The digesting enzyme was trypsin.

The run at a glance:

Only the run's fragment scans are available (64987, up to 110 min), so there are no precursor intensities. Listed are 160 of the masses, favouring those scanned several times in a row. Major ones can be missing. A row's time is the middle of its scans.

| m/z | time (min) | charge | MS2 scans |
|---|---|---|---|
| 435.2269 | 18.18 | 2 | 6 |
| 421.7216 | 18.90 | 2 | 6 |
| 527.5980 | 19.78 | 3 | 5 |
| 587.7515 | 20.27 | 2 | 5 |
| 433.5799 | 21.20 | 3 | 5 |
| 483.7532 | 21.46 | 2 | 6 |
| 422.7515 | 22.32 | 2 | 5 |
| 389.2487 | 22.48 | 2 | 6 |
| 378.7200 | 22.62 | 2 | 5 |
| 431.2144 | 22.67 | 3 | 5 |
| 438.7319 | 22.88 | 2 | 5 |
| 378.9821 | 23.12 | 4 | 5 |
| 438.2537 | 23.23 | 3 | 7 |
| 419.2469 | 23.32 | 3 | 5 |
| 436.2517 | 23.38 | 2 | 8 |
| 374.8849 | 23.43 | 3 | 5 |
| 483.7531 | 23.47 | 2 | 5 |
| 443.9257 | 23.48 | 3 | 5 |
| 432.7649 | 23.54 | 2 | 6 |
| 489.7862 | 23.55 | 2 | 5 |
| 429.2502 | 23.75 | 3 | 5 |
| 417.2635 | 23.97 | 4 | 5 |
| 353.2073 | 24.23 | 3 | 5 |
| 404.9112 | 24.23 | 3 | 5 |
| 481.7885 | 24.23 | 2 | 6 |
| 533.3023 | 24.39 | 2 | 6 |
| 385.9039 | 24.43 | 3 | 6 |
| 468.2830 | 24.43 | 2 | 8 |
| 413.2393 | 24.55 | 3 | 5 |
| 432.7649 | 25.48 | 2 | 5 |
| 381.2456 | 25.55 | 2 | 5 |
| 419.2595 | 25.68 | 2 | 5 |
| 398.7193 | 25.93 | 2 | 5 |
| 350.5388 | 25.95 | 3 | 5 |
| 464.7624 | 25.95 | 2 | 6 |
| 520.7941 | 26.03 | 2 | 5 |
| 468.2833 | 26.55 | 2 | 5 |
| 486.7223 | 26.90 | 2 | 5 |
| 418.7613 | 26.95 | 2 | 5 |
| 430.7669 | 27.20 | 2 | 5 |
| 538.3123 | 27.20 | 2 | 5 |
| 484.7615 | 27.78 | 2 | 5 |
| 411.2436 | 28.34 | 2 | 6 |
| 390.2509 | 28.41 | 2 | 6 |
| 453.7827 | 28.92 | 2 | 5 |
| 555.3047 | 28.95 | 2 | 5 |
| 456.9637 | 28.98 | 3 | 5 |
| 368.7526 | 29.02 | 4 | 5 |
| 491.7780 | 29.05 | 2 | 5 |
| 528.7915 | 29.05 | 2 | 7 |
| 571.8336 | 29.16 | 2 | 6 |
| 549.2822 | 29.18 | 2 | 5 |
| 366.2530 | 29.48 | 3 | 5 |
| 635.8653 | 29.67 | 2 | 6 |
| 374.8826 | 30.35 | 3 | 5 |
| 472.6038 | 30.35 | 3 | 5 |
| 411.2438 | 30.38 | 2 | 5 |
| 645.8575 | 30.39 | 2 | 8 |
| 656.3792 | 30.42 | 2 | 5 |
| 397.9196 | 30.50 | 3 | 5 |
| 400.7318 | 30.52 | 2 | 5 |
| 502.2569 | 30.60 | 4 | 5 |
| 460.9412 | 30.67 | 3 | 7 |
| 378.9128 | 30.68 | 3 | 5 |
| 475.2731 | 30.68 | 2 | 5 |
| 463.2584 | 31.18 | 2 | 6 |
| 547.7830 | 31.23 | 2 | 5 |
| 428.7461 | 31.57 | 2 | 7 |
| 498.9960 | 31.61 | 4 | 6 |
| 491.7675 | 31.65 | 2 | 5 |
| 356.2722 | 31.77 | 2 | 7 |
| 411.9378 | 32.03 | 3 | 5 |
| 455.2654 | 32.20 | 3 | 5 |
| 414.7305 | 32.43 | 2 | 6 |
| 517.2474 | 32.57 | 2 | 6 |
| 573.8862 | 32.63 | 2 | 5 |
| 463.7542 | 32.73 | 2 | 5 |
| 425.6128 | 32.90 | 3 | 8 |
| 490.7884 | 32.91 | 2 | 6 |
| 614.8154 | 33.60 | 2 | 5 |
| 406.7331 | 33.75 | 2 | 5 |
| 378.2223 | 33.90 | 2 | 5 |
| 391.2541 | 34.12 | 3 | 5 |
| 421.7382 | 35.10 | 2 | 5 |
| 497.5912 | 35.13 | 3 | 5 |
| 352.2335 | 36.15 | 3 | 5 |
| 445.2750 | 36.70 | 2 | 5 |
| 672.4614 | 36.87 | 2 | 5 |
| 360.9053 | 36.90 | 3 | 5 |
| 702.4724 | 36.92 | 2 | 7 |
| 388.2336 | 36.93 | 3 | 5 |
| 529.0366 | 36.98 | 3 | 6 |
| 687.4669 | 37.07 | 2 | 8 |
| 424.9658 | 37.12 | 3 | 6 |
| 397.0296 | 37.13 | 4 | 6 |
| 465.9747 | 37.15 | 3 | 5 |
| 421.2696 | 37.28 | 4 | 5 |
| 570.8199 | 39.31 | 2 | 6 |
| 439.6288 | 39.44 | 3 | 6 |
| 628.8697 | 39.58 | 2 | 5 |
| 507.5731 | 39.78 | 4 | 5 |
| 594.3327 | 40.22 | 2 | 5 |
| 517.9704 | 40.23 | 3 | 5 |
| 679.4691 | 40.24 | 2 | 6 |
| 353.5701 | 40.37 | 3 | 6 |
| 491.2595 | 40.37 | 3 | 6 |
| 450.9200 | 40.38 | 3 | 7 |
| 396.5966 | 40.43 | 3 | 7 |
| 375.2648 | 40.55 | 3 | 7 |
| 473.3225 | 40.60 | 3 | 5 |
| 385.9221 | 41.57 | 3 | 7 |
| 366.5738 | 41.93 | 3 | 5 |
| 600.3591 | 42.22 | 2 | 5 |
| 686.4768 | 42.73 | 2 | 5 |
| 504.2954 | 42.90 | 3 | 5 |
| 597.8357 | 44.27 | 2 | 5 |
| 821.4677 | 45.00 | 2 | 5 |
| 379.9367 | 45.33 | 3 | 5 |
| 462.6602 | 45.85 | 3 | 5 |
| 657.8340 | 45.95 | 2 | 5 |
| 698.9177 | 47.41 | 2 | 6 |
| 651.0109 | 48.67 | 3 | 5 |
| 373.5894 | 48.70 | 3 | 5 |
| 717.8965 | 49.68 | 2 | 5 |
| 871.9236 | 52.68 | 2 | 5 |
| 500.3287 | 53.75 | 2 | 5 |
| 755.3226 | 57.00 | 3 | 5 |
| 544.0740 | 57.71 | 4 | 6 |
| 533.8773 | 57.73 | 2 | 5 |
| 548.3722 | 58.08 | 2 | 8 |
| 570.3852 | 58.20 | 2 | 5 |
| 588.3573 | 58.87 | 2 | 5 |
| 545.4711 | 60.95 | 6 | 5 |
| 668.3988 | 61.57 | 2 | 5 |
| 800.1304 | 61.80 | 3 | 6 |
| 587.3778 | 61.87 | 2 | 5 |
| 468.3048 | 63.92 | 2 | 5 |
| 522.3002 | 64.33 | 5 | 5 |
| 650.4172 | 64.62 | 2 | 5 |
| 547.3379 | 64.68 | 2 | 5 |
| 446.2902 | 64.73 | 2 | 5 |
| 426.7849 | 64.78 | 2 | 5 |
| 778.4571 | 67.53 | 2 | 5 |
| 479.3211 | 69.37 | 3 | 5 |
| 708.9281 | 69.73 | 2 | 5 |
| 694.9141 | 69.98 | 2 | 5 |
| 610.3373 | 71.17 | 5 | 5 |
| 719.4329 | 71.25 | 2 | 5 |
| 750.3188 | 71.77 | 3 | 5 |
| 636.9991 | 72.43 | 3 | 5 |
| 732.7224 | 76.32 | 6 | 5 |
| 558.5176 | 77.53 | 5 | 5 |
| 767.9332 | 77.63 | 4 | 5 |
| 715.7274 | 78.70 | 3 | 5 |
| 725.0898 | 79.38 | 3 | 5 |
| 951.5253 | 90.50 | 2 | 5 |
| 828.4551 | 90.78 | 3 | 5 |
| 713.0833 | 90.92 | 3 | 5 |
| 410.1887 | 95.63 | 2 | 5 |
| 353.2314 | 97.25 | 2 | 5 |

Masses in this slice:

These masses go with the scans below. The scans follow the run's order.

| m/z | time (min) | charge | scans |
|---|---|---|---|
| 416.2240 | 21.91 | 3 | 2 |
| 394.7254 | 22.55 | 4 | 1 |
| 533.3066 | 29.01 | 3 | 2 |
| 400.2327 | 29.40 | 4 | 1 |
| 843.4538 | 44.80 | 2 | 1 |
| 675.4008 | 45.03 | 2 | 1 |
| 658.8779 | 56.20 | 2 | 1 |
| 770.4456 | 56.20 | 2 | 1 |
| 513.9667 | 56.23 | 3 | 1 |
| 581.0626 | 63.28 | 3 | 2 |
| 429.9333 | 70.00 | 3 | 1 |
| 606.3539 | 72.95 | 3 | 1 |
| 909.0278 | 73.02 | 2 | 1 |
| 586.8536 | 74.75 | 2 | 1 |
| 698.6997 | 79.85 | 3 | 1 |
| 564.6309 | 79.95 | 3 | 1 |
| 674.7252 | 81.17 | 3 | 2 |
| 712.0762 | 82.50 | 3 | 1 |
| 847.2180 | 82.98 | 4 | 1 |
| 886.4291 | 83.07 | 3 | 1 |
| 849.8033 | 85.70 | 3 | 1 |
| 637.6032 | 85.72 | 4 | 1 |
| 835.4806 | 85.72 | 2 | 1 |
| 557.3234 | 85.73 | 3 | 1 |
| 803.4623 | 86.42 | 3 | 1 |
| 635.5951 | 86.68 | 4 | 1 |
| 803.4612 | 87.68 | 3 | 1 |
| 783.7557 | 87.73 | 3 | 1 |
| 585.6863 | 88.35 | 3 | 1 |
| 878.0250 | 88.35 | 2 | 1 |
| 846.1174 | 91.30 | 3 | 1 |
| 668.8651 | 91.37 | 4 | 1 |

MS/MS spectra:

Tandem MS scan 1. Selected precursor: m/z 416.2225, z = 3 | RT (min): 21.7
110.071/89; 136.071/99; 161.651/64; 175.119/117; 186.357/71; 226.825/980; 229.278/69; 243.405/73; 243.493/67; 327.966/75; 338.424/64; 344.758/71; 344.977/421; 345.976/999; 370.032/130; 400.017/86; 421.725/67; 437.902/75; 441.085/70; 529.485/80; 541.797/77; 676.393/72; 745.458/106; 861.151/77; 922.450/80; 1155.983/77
Call: not identified

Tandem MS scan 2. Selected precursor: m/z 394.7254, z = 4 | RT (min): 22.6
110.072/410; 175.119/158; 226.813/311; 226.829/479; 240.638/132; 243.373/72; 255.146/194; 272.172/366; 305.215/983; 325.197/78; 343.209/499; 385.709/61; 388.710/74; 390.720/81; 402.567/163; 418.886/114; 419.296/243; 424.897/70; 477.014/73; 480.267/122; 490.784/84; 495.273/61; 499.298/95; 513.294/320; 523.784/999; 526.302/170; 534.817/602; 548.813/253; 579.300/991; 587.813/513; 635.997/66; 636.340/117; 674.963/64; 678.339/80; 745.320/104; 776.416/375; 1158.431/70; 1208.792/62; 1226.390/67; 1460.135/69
Call: (+304.21)-PQGGRPQAHAPR, 0.99
Ions assigned: 110.072 [imm H], 175.119 [y1], 240.638 [y4 2+], 255.146 [y2-NH3], 272.172 [y2], 305.215 [cleaved tag], 325.197 [y3-H2O], 343.209 [y3], 388.710 [y7 2+], 480.267 [y4], 495.273 [y9 2+], 513.294 [b7 2+], 523.784 [y10 2+], 548.813 [b8 2+], 579.300 [y11-NH3 2+], 587.813 [y11 2+], 776.416 [y7]

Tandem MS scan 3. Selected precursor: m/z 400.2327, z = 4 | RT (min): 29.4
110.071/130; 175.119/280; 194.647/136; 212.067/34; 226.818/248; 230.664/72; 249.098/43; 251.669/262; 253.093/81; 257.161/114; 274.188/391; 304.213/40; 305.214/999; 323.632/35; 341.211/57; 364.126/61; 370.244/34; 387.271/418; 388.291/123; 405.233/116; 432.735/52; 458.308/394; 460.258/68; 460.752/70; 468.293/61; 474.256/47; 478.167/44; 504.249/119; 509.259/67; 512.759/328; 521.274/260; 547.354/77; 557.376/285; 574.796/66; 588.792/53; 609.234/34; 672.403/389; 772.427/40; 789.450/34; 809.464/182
Call: (+304.21)-KNNQHDVAIVR, 0.60; else K(+304.21)NNQHDVAIVR, 0.35
The fragments leave the site open.
Ions assigned under the best match: 110.071 [imm H], 175.119 [y1], 253.093 [int(HD)], 257.161 [y2-NH3], 274.188 [y2], 305.214 [cleaved tag], 370.244 [y3-NH3], 387.271 [y3], 405.233 [y7 2+], 458.308 [y4], 460.258 [y8-H2O 2+], 460.752 [y8-NH3 2+], 512.759 [b6-NH3 2+], 521.274 [b6 2+], 547.354 [b2], 557.376 [y5], 574.796 [y10-NH3 2+], 672.403 [y6], 772.427 [b4-NH3], 789.450 [b4], 809.464 [y7]

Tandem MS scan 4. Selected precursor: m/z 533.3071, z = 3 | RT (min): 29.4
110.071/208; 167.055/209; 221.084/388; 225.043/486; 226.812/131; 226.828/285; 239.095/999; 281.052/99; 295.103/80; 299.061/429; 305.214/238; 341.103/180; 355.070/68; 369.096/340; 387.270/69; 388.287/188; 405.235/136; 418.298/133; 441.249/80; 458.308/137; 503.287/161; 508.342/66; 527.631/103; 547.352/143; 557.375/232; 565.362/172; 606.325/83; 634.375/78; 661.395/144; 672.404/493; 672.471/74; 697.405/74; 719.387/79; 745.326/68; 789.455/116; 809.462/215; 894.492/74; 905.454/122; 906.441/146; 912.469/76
Call: K(+304.21)NNQHDVAIVR, 0.95
Ions assigned: 110.071 [imm H], 305.214 [cleaved tag], 387.270 [y3], 405.235 [y7 2+], 458.308 [y4], 527.631 [precursor-NH3 3+], 547.352 [b2], 557.375 [y5], 606.325 [b8 2+], 661.395 [b3], 672.404 [y6], 789.455 [b4], 809.462 [y7]

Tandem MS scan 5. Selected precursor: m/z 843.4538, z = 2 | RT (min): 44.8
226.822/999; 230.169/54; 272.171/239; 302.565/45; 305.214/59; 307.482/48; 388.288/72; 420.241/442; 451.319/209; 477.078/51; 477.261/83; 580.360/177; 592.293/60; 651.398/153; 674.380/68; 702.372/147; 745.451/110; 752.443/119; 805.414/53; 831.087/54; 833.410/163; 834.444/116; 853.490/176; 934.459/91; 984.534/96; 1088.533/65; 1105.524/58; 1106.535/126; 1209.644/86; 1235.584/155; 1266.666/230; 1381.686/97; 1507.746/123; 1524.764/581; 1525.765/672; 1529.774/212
Call: (+304.21)-DGPQMTTAEK(+304.21), 0.99
Ions assigned: 305.214 [cleaved tag], 420.241 [b1], 451.319 [y1], 477.261 [b2], 580.360 [y2], 651.398 [y3], 674.380 [a4], 702.372 [b4], 752.443 [y4], 805.414 [a5], 833.410 [b5], 834.444 [precursor-H2O 2+], 853.490 [y5], 934.459 [b6], 984.534 [y6], 1088.533 [b8-H2O], 1106.535 [b8], 1209.644 [y8], 1235.584 [b9], 1266.666 [y9]

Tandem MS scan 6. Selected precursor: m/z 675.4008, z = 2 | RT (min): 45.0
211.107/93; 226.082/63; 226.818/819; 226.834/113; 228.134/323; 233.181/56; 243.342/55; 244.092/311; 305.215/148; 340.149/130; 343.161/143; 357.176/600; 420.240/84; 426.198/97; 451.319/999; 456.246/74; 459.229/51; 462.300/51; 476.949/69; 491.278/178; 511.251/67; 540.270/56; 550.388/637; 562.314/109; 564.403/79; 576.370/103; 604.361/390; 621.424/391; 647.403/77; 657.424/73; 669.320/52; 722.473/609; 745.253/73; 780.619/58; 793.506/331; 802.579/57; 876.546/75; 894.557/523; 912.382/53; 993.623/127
Call: INEVTATAVK(+304.21), 0.99
Ions assigned: 211.107 [b2-NH3], 226.082 [int(NE-H2O)], 228.134 [b2], 244.092 [int(NE)], 305.215 [cleaved tag], 340.149 [b3-NH3], 343.161 [int(NEV)], 357.176 [b3], 451.319 [y1], 456.246 [b4], 540.270 [b5-NH3], 550.388 [y2], 621.424 [y3], 722.473 [y4], 793.506 [y5], 876.546 [y6-H2O], 894.557 [y6], 993.623 [y7]

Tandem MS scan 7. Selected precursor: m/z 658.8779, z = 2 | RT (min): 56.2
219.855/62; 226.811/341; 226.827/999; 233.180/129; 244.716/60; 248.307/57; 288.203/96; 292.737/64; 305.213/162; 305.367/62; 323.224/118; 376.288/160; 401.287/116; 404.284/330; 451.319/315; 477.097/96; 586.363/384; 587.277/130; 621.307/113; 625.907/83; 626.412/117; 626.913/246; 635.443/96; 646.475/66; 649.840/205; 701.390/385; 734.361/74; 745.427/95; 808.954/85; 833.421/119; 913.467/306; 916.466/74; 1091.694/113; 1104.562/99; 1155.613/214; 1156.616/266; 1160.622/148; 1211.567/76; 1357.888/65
Call: (+304.21)-VPDN(+0.98)ANIIR, 0.95; else (+304.21)-VPDNAN(+0.98)IIR, 0.05
The fragments leave the site open.
Ions assigned under the best match: 288.203 [y2], 305.213 [cleaved tag], 376.288 [a1], 401.287 [y3], 404.284 [b1], 586.363 [y5], 701.390 [y6], 913.467 [y8], 916.466 [b6]

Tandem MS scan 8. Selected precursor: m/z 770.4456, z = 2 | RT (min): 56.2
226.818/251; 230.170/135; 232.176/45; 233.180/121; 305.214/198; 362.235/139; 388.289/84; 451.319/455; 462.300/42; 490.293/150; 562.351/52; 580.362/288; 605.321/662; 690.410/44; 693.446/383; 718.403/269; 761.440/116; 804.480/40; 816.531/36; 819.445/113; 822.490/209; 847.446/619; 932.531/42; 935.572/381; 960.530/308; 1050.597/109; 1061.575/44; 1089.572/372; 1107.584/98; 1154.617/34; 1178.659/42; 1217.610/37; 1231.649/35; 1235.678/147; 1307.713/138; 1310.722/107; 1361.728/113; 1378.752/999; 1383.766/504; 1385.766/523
Call: (+304.21)-GQDLELEK(+304.21), 0.99
Ions assigned: 305.214 [cleaved tag], 362.235 [b1], 451.319 [y1], 462.300 [a2], 490.293 [b2], 562.351 [y2-H2O], 580.362 [y2], 605.321 [b3], 690.410 [a4], 693.446 [y3], 718.403 [b4], 761.440 [precursor-H2O 2+], 804.480 [y4-H2O], 822.490 [y4], 847.446 [b5], 932.531 [a6], 935.572 [y5], 960.530 [b6], 1050.597 [y6], 1061.575 [a7], 1089.572 [b7], 1178.659 [y7]

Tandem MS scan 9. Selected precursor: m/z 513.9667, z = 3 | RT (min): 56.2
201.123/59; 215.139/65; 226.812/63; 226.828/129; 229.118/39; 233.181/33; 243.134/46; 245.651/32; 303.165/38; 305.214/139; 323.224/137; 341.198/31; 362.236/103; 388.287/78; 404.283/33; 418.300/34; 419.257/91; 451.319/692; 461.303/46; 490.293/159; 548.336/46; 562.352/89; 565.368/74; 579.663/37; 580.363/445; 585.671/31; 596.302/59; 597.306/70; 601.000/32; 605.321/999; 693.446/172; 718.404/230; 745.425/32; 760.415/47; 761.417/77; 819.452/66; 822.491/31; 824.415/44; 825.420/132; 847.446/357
The same neutral mass as scan 8, at another charge and at about the same time. Shared peaks include that scan's b2, b3, b4, b5, y1, y2, y3 and y4.
Call: (+304.21)-GQDLELEK(+304.21), 0.99
Ions assigned: 201.123 [int(DL-CO)], 215.139 [int(LE-CO)], 229.118 [int(DL)], 243.134 [int(LE)], 305.214 [cleaved tag], 362.236 [b1], 451.319 [y1], 490.293 [b2], 562.352 [y2-H2O], 580.363 [y2], 605.321 [b3], 693.446 [y3], 718.404 [b4], 819.452 [a5], 822.491 [y4], 847.446 [b5]

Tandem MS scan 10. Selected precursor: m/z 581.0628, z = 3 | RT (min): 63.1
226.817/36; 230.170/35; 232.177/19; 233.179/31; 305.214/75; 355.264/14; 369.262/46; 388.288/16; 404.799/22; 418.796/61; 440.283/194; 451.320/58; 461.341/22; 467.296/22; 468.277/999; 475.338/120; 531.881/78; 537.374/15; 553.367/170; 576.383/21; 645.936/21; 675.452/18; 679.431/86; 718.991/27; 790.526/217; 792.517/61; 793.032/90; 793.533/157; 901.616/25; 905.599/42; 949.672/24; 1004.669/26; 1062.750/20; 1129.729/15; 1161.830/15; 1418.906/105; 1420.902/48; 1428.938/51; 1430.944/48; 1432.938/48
Call: (+304.21)-K(+304.21)VLIVEK(+304.21), 0.95
Ions assigned: 305.214 [cleaved tag], 369.262 [b1 2+], 418.796 [b2 2+], 451.320 [y1], 475.338 [b3 2+], 531.881 [b4 2+], 645.936 [b6 2+], 679.431 [y3], 792.517 [y4], 905.599 [y5], 949.672 [b3], 1004.669 [y6], 1062.750 [b4], 1161.830 [b5]

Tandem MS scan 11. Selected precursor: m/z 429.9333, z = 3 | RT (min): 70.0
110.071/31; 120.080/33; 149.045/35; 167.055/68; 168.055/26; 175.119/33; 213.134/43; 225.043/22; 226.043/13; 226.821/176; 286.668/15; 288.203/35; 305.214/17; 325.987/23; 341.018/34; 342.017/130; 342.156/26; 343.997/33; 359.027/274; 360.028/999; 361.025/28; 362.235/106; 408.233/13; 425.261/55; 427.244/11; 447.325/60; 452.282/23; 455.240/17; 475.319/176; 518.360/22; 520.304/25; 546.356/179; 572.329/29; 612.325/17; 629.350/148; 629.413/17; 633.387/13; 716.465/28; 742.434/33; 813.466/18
Call: (+304.21)-GLALGFHLR, 0.99
Ions assigned: 110.071 [imm H], 120.080 [imm F], 175.119 [y1], 213.134 [y3 2+], 286.668 [y4 2+], 288.203 [y2], 305.214 [cleaved tag], 342.156 [int(GFH)], 362.235 [b1], 408.233 [y3-NH3], 425.261 [y3], 447.325 [a2], 455.240 [int(LGFH)], 475.319 [b2], 518.360 [a3], 546.356 [b3], 572.329 [y4], 612.325 [y5-NH3], 629.350 [y5], 716.465 [b5], 742.434 [y6], 813.466 [y7]

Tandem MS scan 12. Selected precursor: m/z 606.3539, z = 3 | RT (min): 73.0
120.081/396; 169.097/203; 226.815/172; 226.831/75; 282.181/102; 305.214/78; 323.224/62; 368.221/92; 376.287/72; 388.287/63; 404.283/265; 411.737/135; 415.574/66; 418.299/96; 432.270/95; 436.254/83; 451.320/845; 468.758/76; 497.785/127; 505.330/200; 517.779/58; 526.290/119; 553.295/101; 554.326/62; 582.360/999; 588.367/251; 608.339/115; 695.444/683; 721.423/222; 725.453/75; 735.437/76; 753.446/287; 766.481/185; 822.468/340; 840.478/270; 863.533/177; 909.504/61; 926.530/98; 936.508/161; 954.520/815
Call: (+304.21)-VTTFSNPALMK(+304.21), 0.99
Ions assigned: 120.081 [imm F], 169.097 [int(PA)], 282.181 [int(PAL)], 305.214 [cleaved tag], 376.287 [a1], 404.283 [b1], 432.270 [y5 2+], 451.320 [y1], 505.330 [b2], 582.360 [y2], 588.367 [b3-H2O], 695.444 [y3], 725.453 [a4], 735.437 [b4-H2O], 753.446 [b4], 766.481 [y4], 822.468 [b5-H2O], 840.478 [b5], 863.533 [y5], 926.530 [a6], 936.508 [b6-H2O], 954.520 [b6]

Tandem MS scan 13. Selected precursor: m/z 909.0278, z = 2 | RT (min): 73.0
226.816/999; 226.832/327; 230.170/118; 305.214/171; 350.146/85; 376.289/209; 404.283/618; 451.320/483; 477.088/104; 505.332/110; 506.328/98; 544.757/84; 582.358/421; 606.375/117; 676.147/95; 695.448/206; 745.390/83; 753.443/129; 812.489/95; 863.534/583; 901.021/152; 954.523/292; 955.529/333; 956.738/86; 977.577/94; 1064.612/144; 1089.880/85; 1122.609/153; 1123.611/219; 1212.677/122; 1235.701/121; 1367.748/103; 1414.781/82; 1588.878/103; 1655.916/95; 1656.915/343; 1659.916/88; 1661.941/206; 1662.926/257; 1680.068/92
The same neutral mass as scan 12, at another charge and at about the same time. Shared peaks include that scan's b1, b2, b4, b6, y1, y2, y3 and y5.
Call: (+304.21)-VTTFSNPALMK(+304.21), 0.99
Ions assigned: 305.214 [cleaved tag], 376.289 [a1], 404.283 [b1], 451.320 [y1], 505.332 [b2], 582.358 [y2], 606.375 [b3], 695.448 [y3], 753.443 [b4], 863.534 [y5], 954.523 [b6], 955.529 [b6 13C], 977.577 [y6], 1064.612 [y7], 1122.609 [b8], 1235.701 [b9]

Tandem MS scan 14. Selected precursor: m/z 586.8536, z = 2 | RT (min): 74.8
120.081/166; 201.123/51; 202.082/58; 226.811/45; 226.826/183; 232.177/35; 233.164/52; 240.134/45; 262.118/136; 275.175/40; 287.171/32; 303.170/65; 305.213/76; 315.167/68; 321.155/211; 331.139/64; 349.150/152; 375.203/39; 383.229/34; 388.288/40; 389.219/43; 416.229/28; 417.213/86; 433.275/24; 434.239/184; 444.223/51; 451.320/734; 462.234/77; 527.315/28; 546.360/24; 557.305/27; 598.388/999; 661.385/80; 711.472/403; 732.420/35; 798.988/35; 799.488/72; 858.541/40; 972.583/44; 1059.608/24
Call: LSGGFLFK(+304.21), 0.99
Ions assigned: 120.081 [imm F], 201.123 [b2], 202.082 [int(SGG)], 240.134 [b3-H2O], 262.118 [int(GGF)], 287.171 [a4], 305.213 [cleaved tag], 315.167 [b4], 349.150 [int(SGGF)], 375.203 [int(GGFL)], 434.239 [a5], 444.223 [b5-H2O], 451.320 [y1], 462.234 [b5], 557.305 [b6-H2O], 598.388 [y2], 711.472 [y3], 858.541 [y4], 972.583 [y6], 1059.608 [y7]

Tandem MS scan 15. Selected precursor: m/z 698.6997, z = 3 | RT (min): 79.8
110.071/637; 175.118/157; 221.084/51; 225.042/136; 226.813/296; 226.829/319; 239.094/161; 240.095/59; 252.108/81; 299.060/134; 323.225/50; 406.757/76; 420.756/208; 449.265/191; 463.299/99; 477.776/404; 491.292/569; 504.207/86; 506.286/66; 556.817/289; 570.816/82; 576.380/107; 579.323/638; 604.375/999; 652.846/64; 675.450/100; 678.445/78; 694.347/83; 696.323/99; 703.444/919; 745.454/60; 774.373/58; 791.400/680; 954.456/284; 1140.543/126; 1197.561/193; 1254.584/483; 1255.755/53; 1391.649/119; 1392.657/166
Call: (+304.21)-WIVHGGWYPDYQLR, 0.99
Ions assigned: 110.071 [imm H], 175.118 [y1], 252.108 [int(HGG)], 420.756 [b4 2+], 449.265 [b5 2+], 463.299 [a1], 477.776 [b6 2+], 491.292 [b1], 504.207 [int(PDYQ)], 570.816 [b7 2+], 576.380 [a2], 579.323 [y4], 604.375 [b2], 675.450 [a3], 694.347 [y5], 696.323 [y11 2+], 703.444 [b3], 774.373 [y6-NH3], 791.400 [y6], 954.456 [y7], 1140.543 [y8], 1197.561 [y9], 1254.584 [y10], 1391.649 [y11], 1392.657 [y11 13C]

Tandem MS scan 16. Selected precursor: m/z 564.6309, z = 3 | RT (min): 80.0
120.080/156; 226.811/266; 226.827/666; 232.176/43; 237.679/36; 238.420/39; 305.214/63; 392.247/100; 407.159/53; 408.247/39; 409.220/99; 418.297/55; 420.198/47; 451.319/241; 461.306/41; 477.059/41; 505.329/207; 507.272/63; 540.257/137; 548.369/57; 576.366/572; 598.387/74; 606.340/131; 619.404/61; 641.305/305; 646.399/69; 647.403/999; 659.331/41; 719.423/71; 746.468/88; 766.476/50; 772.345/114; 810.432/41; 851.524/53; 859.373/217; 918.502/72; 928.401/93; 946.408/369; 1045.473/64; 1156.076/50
Call: (+304.21)-SLAAVSSMTMFSR, 0.99
Ions assigned: 120.080 [imm F], 305.214 [cleaved tag], 392.247 [b1], 407.159 [int(SSMT)], 409.220 [y3], 505.329 [b2], 540.257 [y4], 548.369 [a3], 576.366 [b3], 619.404 [a4], 641.305 [y5], 647.403 [b4], 746.468 [b5], 772.345 [y6], 859.373 [y7], 928.401 [y8-H2O], 946.408 [y8], 1045.473 [y9]

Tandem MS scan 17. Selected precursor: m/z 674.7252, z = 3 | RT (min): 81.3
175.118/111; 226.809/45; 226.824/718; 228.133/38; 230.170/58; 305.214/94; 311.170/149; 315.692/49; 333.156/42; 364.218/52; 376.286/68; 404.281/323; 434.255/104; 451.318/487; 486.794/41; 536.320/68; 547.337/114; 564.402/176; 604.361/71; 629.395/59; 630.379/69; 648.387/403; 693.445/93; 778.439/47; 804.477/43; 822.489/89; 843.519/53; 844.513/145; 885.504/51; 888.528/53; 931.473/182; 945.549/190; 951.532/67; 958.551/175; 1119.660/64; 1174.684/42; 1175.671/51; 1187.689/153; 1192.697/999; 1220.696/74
Call: (+304.21)-EITPVNIEEELK(+304.21), 0.99
Ions assigned: 305.214 [cleaved tag], 311.170 [int(PVN)], 434.255 [b1], 451.318 [y1], 547.337 [b2], 564.402 [y2], 630.379 [b3-H2O], 648.387 [b3], 693.445 [y3], 804.477 [y4-H2O], 822.489 [y4], 844.513 [b5], 951.532 [y5], 958.551 [b6]
Looks chimeric with: (+304.21)-VGPALTFALR, charge 2, m/z 674.92; its peaks: 175.118 [y1], 629.395 [b4], 843.519 [b6], 888.528 [y8], 945.549 [y9]

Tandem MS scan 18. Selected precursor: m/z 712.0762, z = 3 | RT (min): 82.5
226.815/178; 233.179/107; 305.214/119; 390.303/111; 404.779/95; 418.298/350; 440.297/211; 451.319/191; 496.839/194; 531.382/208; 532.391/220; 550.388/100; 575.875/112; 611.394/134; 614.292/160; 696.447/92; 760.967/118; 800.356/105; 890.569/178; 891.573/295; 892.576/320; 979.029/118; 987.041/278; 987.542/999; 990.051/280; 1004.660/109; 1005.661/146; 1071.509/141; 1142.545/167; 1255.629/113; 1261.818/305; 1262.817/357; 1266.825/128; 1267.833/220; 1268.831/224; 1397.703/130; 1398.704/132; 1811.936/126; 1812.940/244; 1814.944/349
Call: (+304.21)-K(+304.21)AALASALGEYFER, 0.99
Ions assigned: 305.214 [cleaved tag], 404.779 [b2 2+], 440.297 [b3 2+], 496.839 [b4 2+], 575.875 [b6 2+], 611.394 [b7 2+], 614.292 [y4], 696.447 [b9 2+], 760.967 [b10 2+], 800.356 [y6], 1071.509 [y9], 1142.545 [y10], 1255.629 [y11], 1397.703 [y13], 1398.704 [y13 13C]

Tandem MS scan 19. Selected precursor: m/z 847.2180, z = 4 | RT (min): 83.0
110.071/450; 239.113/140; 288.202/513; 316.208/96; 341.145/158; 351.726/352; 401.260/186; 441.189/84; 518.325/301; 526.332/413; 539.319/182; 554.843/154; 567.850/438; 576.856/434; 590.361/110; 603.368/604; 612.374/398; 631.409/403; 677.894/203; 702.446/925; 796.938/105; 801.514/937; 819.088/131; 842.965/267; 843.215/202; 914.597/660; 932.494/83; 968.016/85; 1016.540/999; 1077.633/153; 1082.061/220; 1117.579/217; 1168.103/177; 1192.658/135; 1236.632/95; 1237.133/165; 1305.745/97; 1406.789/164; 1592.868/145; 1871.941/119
Call: (+304.21)-AAAIAVIHTAMPAGDVWTIDQNK(+304.21)DLR, 0.99
Ions assigned: 110.071 [imm H], 239.113 [int(HT)], 288.202 [y2], 341.145 [int(PAGD)], 441.189 [int(HTAM)], 518.325 [b3], 526.332 [b8 2+], 539.319 [y6 2+], 567.850 [b9-H2O 2+], 576.856 [b9 2+], 603.368 [b10-H2O 2+], 612.374 [b10 2+], 631.409 [b4], 677.894 [b11 2+], 702.446 [b5], 796.938 [y10 2+], 801.514 [b6], 842.965 [precursor-NH3 4+], 843.215 [precursor-NH3 4+ 13C], 914.597 [b7], 932.494 [y13 2+], 968.016 [y14 2+], 1016.540 [y15 2+], 1077.633 [y6], 1082.061 [y16 2+], 1117.579 [y17 2+], 1168.103 [y18 2+], 1192.658 [y7], 1236.632 [y19 2+], 1237.133 [y19 2+ 13C], 1305.745 [y8], 1406.789 [y9], 1592.868 [y10]

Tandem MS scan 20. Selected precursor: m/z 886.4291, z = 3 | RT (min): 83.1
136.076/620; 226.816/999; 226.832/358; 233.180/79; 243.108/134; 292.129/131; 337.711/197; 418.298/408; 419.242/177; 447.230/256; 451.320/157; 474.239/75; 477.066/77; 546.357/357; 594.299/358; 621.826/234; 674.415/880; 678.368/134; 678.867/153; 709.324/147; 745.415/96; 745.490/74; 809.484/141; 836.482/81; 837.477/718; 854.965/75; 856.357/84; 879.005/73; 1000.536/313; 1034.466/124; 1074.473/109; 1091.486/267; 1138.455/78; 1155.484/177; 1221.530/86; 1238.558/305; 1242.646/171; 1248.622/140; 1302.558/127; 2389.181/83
Call: (+304.21)-IQQYYQNLFGNQM(+15.99)DFGSQR, 0.99
Ions assigned: 136.076 [imm Y], 243.108 [int(QN)], 292.129 [int(QY)], 418.298 [b1], 447.230 [y4], 546.357 [b2], 594.299 [y5], 674.415 [b3], 709.324 [y6], 809.484 [a4], 837.477 [b4], 856.357 [y7], 1000.536 [b5], 1034.466 [y9-CH4SO], 1091.486 [y10-CH4SO], 1138.455 [y10-NH3], 1155.484 [y10], 1238.558 [y11-CH4SO], 1242.646 [b7], 1302.558 [y11]

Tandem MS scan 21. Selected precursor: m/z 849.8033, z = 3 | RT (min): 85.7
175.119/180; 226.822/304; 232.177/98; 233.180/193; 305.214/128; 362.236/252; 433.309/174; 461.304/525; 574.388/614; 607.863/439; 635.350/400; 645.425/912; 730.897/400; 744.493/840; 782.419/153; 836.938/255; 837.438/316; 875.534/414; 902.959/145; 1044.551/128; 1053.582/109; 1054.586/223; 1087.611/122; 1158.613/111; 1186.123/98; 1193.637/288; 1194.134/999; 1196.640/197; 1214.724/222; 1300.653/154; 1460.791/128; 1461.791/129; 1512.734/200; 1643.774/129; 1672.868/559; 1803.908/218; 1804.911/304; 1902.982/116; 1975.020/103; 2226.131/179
Call: (+304.21)-GVLAVMPDMDK(+304.21)FPYTVR, 0.99
Ions assigned: 175.119 [y1], 305.214 [cleaved tag], 362.236 [b1], 433.309 [a2], 461.304 [b2], 574.388 [b3], 607.863 [y7 2+], 635.350 [y5], 645.425 [b4], 730.897 [y9 2+], 744.493 [b5], 782.419 [y6], 836.938 [y11 2+], 837.438 [y11 2+ 13C], 875.534 [b6], 1087.611 [b8], 1214.724 [y7], 1460.791 [y9], 1461.791 [y9 13C], 1672.868 [y11], 1803.908 [y12], 1804.911 [y12 13C], 1902.982 [y13]

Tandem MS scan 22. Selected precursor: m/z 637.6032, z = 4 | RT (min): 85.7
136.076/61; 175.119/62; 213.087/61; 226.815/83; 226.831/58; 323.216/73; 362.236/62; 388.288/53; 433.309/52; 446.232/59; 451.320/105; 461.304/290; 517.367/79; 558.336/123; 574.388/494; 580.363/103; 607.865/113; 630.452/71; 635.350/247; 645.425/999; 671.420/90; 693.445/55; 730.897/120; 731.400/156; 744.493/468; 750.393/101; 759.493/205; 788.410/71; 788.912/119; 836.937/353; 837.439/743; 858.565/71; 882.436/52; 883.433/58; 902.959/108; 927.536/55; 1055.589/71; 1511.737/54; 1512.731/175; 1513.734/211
The same neutral mass as scan 21, in a different charge state and at about the same time. Shared peaks include that scan's b3, b4, b5, y1, y5, y7 2+, y9 2+ and y11 2+.
Call: (+304.21)-GVLAVMPDMDK(+304.21)FPYTVR, 0.99
Ions assigned: 136.076 [imm Y], 175.119 [y1], 213.087 [int(PD)], 362.236 [b1], 433.309 [a2], 461.304 [b2], 574.388 [b3], 607.865 [y7 2+], 635.350 [y5], 645.425 [b4], 730.897 [y9 2+], 731.400 [y9 2+ 13C], 744.493 [b5], 788.410 [y10 2+], 788.912 [y10 2+ 13C], 836.937 [y11 2+]
Looks chimeric with: (+304.21)-LVLEVQQQLGGGIVR, charge 3, m/z 638.39; its peaks: 517.367 [b2], 558.336 [y6], 630.452 [b3], 671.420 [y7], 759.493 [b4], 858.565 [b5], 927.536 [y9], 1055.589 [y10]

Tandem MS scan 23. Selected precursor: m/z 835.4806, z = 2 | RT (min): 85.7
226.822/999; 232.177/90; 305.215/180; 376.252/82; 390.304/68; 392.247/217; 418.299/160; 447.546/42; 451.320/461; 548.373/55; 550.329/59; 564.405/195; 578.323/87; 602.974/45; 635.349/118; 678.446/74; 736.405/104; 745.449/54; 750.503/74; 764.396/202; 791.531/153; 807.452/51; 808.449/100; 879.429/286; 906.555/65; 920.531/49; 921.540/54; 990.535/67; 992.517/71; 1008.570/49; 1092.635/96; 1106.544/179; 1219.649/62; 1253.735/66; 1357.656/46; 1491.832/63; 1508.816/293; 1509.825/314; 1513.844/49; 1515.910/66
Call: (+304.21)-SWWDLNIK(+304.21), 0.99
Ions assigned: 305.215 [cleaved tag], 392.247 [b1], 451.320 [y1], 550.329 [a2], 564.405 [y2], 578.323 [b2], 678.446 [y3], 736.405 [a3], 764.396 [b3], 791.531 [y4], 879.429 [b4], 906.555 [y5], 992.517 [b5], 1092.635 [y6], 1106.544 [b6], 1219.649 [b7]

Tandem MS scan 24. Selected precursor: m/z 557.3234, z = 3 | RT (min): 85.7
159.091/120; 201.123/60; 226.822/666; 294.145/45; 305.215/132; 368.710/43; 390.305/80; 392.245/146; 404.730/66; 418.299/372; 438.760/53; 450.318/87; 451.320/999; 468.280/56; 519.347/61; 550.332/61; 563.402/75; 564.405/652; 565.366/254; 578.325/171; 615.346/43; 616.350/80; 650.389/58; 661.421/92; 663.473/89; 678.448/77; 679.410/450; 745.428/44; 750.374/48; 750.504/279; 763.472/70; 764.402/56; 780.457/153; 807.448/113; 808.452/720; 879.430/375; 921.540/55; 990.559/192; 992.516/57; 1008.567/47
The same neutral mass as scan 23, in a different charge state and at about the same time. The peaks in common include scan 23's b1, b2, b3, b4, b5, y1, y2 and y3.
Call: (+304.21)-SWWDLNIK(+304.21), 0.99
Ions assigned: 159.091 [imm W], 305.215 [cleaved tag], 392.245 [b1], 451.320 [y1], 550.332 [a2], 564.405 [y2], 578.325 [b2], 661.421 [y3-NH3], 678.448 [y3], 764.402 [b3], 879.430 [b4], 992.516 [b5]

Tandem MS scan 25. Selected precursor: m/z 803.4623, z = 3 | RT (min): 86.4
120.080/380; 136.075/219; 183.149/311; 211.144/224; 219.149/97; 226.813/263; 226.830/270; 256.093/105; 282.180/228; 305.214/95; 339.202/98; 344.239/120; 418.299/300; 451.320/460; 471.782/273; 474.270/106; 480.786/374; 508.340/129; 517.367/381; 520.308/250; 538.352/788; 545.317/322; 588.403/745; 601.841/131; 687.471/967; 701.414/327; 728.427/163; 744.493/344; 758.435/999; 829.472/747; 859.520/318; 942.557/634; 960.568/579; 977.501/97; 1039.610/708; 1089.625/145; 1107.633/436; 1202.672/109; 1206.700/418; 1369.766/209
Call: (+304.21)-LVAVGN(+0.98)TFVYPIAGYSK(+304.21), 0.99
Ions assigned: 120.080 [imm F], 136.075 [imm Y], 183.149 [int(PI-CO)], 211.144 [int(PI)], 282.180 [int(PIA)], 305.214 [cleaved tag], 339.202 [int(PIAG)], 418.299 [b1], 451.320 [y1], 471.782 [y6 2+], 517.367 [b2], 520.308 [y7 2+], 538.352 [y2], 588.403 [b3], 601.841 [y8 2+], 687.471 [b4], 701.414 [y3], 744.493 [b5], 758.435 [y4], 829.472 [y5], 859.520 [b6], 942.557 [y6], 960.568 [b7], 1039.610 [y7], 1089.625 [b8-H2O], 1107.633 [b8], 1202.672 [y8], 1206.700 [b9], 1369.766 [b10]

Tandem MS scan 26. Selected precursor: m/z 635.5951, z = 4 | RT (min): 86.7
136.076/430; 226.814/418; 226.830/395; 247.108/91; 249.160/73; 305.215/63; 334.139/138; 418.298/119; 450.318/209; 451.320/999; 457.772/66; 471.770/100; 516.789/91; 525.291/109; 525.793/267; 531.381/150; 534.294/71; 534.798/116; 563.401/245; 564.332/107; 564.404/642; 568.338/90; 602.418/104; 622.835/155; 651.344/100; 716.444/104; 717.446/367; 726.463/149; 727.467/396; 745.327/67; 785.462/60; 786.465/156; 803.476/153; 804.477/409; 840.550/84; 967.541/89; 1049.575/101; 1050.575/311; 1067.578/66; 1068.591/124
Call: (+304.21)-TSAIAGHLMDFFNHEIK(+304.21), 0.70
Ions assigned: 305.215 [cleaved tag], 451.320 [y1], 471.770 [b7 2+], 564.332 [b3], 564.404 [y2], 651.344 [b10 2+]

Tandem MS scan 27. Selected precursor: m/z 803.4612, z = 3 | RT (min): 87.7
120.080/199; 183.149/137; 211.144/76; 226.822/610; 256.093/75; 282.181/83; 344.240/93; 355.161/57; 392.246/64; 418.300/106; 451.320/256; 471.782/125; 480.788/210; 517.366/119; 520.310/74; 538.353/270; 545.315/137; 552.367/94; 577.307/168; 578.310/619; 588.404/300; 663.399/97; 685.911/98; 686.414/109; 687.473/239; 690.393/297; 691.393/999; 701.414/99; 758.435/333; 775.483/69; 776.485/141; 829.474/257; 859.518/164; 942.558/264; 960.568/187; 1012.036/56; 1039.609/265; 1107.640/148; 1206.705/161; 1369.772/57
Same precursor as scan 25. Shared peaks include that scan's y2, y3, y4, y5, y6, y6 2+, y7 and y7 2+.
Call: (+304.21)-LVAVGN(+0.98)TFVYPIAGYSK(+304.21), 0.98
Ions assigned: 120.080 [imm F], 183.149 [int(PI-CO)], 211.144 [int(PI)], 282.181 [int(PIA)], 418.300 [b1], 451.320 [y1], 471.782 [y6 2+], 517.366 [b2], 520.310 [y7 2+], 538.353 [y2], 588.404 [b3], 687.473 [b4], 701.414 [y3], 758.435 [y4], 829.474 [y5], 859.518 [b6], 942.558 [y6], 960.568 [b7], 1039.609 [y7], 1107.640 [b8], 1206.705 [b9], 1369.772 [b10]

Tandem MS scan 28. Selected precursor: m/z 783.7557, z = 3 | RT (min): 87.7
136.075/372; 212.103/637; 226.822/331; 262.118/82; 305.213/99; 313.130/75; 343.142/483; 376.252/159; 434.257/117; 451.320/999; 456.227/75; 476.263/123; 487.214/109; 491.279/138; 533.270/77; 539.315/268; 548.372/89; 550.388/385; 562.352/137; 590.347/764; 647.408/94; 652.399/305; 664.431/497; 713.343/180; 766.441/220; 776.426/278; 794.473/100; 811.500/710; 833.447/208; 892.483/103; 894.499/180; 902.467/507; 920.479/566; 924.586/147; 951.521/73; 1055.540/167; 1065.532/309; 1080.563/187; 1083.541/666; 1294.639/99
Call: (+304.21)-EGVWGSYPNMIFNVK(+304.21), 0.99
Ions assigned: 136.075 [imm Y], 212.103 [int(PN)], 262.118 [int(FN)], 305.213 [cleaved tag], 343.142 [int(PNM)], 434.257 [b1], 451.320 [y1], 456.227 [int(PNMI)], 491.279 [b2], 550.388 [y2], 562.352 [a3], 590.347 [b3], 647.408 [y3-NH3], 664.431 [y3], 776.426 [b4], 794.473 [y4-NH3], 811.500 [y4], 833.447 [b5], 892.483 [a6], 902.467 [b6-H2O], 920.479 [b6], 924.586 [y5], 1065.532 [b7-H2O], 1083.541 [b7], 1294.639 [b9]

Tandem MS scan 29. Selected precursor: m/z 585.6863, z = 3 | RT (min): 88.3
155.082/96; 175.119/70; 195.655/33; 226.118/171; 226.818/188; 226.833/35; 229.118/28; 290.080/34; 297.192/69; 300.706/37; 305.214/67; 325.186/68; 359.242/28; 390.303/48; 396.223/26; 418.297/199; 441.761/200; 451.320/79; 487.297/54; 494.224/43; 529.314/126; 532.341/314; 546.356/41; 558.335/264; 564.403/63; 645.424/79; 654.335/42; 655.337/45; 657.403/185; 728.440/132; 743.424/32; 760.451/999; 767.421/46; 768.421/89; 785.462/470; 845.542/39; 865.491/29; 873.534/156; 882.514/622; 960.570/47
Call: (+304.21)-INLDIPGAVAQALR, 0.99
Ions assigned: 155.082 [int(PG)], 175.119 [y1], 226.118 [int(PGA)], 229.118 [int(LD)], 305.214 [cleaved tag], 325.186 [int(PGAV)], 359.242 [y3], 390.303 [a1], 396.223 [int(PGAVA)], 418.297 [b1], 441.761 [y9 2+], 487.297 [y4], 532.341 [b2], 558.335 [y5], 645.424 [b3], 657.403 [y6], 728.440 [y7], 743.424 [b4-NH3], 760.451 [b4], 785.462 [y8], 845.542 [a5], 865.491 [y9-NH3], 873.534 [b5], 882.514 [y9]

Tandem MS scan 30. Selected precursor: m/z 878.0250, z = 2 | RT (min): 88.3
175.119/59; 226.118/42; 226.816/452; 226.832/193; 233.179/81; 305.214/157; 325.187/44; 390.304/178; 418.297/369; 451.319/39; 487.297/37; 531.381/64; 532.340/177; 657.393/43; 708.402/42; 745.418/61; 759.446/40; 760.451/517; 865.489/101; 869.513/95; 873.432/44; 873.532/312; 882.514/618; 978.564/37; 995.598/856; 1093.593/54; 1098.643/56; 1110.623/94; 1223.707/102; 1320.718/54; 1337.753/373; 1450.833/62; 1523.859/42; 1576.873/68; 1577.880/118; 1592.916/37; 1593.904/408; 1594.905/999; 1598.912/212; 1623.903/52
Same neutral mass as scan 29, in a different charge state and at about the same time. The peaks in common include scan 29's b1, b2, b4, b5, y1, y4 and y9.
Call: (+304.21)-INLDIPGAVAQALR, 0.99
Ions assigned: 175.119 [y1], 226.118 [int(PGA)], 305.214 [cleaved tag], 325.187 [int(PGAV)], 390.304 [a1], 418.297 [b1], 487.297 [y4], 532.340 [b2], 760.451 [b4], 865.489 [y9-NH3], 869.513 [precursor-NH3 2+], 873.532 [b5], 882.514 [y9], 978.564 [y10-NH3], 995.598 [y10], 1093.593 [y11-NH3], 1098.643 [b8], 1110.623 [y11], 1223.707 [y12], 1320.718 [y13-NH3], 1337.753 [y13]

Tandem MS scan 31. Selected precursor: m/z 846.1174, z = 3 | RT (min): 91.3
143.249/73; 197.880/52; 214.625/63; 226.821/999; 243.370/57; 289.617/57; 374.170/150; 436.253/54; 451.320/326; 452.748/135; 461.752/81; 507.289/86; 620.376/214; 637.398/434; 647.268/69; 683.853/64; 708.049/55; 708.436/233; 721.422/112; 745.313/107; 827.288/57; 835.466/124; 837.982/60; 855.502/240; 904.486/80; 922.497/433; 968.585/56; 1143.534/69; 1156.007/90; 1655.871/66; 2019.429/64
Call: (+304.21)-MALTNSPFEASDIFAWK(+304.21), 0.99
Ions assigned: 374.170 [int(PFE)], 436.253 [b1], 451.320 [y1], 507.289 [b2], 620.376 [b3], 637.398 [y2], 647.268 [int(PFEASD)], 708.436 [y3], 721.422 [b4], 835.466 [b5], 855.502 [y4], 904.486 [b6-H2O], 922.497 [b6], 968.585 [y5]

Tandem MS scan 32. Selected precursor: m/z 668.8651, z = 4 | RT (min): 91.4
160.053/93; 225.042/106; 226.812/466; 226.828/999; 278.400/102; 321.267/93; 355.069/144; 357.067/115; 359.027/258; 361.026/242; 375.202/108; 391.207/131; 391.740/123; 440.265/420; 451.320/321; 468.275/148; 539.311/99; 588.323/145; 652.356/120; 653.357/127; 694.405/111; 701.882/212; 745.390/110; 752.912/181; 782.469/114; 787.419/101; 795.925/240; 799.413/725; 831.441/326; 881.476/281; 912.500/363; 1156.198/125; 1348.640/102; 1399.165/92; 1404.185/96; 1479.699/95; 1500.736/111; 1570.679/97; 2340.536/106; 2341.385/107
Call: (+304.21)-YTTEIVASTVQFLGAAGGEK(+304.21) with a sodium ion in place of a proton (+21.982 Da) (unlocalised), 0.90
Ions assigned: 375.202 [int(VQF)], 451.320 [y1], 468.275 [b1], 588.323 [y9 2+], 652.356 [y10 2+], 701.882 [y11 2+], 787.419 [y5], 795.925 [y13 2+], 799.413 [b4], 831.441 [y14 2+], 912.500 [b5]

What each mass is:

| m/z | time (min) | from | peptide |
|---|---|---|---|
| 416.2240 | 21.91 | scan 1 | unassigned |
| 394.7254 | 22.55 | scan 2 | (+304.21)-PQGGRPQAHAPR |
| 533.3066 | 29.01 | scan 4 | K(+304.21)NNQHDVAIVR |
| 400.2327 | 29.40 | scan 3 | (+304.21)-KNNQHDVAIVR (site uncertain) |
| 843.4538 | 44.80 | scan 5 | (+304.21)-DGPQMTTAEK(+304.21) |
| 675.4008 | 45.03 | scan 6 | INEVTATAVK(+304.21) |
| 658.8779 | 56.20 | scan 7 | (+304.21)-VPDN(+0.98)ANIIR (site uncertain) |
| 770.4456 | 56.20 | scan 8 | (+304.21)-GQDLELEK(+304.21) |
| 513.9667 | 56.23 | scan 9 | (+304.21)-GQDLELEK(+304.21) |
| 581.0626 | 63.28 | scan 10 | (+304.21)-K(+304.21)VLIVEK(+304.21) |
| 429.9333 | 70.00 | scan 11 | (+304.21)-GLALGFHLR |
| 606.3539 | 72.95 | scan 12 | (+304.21)-VTTFSNPALMK(+304.21) |
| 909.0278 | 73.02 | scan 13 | (+304.21)-VTTFSNPALMK(+304.21) |
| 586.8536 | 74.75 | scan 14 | LSGGFLFK(+304.21) |
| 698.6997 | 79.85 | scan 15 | (+304.21)-WIVHGGWYPDYQLR |
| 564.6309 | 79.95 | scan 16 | (+304.21)-SLAAVSSMTMFSR |
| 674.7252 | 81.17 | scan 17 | (+304.21)-EITPVNIEEELK(+304.21) |
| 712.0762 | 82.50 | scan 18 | (+304.21)-K(+304.21)AALASALGEYFER |
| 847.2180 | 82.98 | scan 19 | (+304.21)-AAAIAVIHTAMPAGDVWTIDQNK(+304.21)DLR |
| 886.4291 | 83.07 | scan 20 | (+304.21)-IQQYYQNLFGNQM(+15.99)DFGSQR |
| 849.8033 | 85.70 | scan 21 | (+304.21)-GVLAVMPDMDK(+304.21)FPYTVR |
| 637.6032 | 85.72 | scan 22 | (+304.21)-GVLAVMPDMDK(+304.21)FPYTVR |
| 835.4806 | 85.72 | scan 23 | (+304.21)-SWWDLNIK(+304.21) |
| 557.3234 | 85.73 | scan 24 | (+304.21)-SWWDLNIK(+304.21) |
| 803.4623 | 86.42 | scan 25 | (+304.21)-LVAVGN(+0.98)TFVYPIAGYSK(+304.21) |
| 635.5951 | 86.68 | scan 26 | (+304.21)-TSAIAGHLMDFFNHEIK(+304.21) (uncertain) |
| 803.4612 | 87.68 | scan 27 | (+304.21)-LVAVGN(+0.98)TFVYPIAGYSK(+304.21) |
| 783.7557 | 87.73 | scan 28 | (+304.21)-EGVWGSYPNMIFNVK(+304.21) |
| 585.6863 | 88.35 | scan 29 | (+304.21)-INLDIPGAVAQALR |
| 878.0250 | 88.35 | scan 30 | (+304.21)-INLDIPGAVAQALR |
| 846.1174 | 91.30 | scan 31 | (+304.21)-MALTNSPFEASDIFAWK(+304.21) |
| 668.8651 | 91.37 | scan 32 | (+304.21)-YTTEIVASTVQFLGAAGGEK(+304.21), carrying a sodium ion in place of a proton (+21.982 Da) at an undetermined site |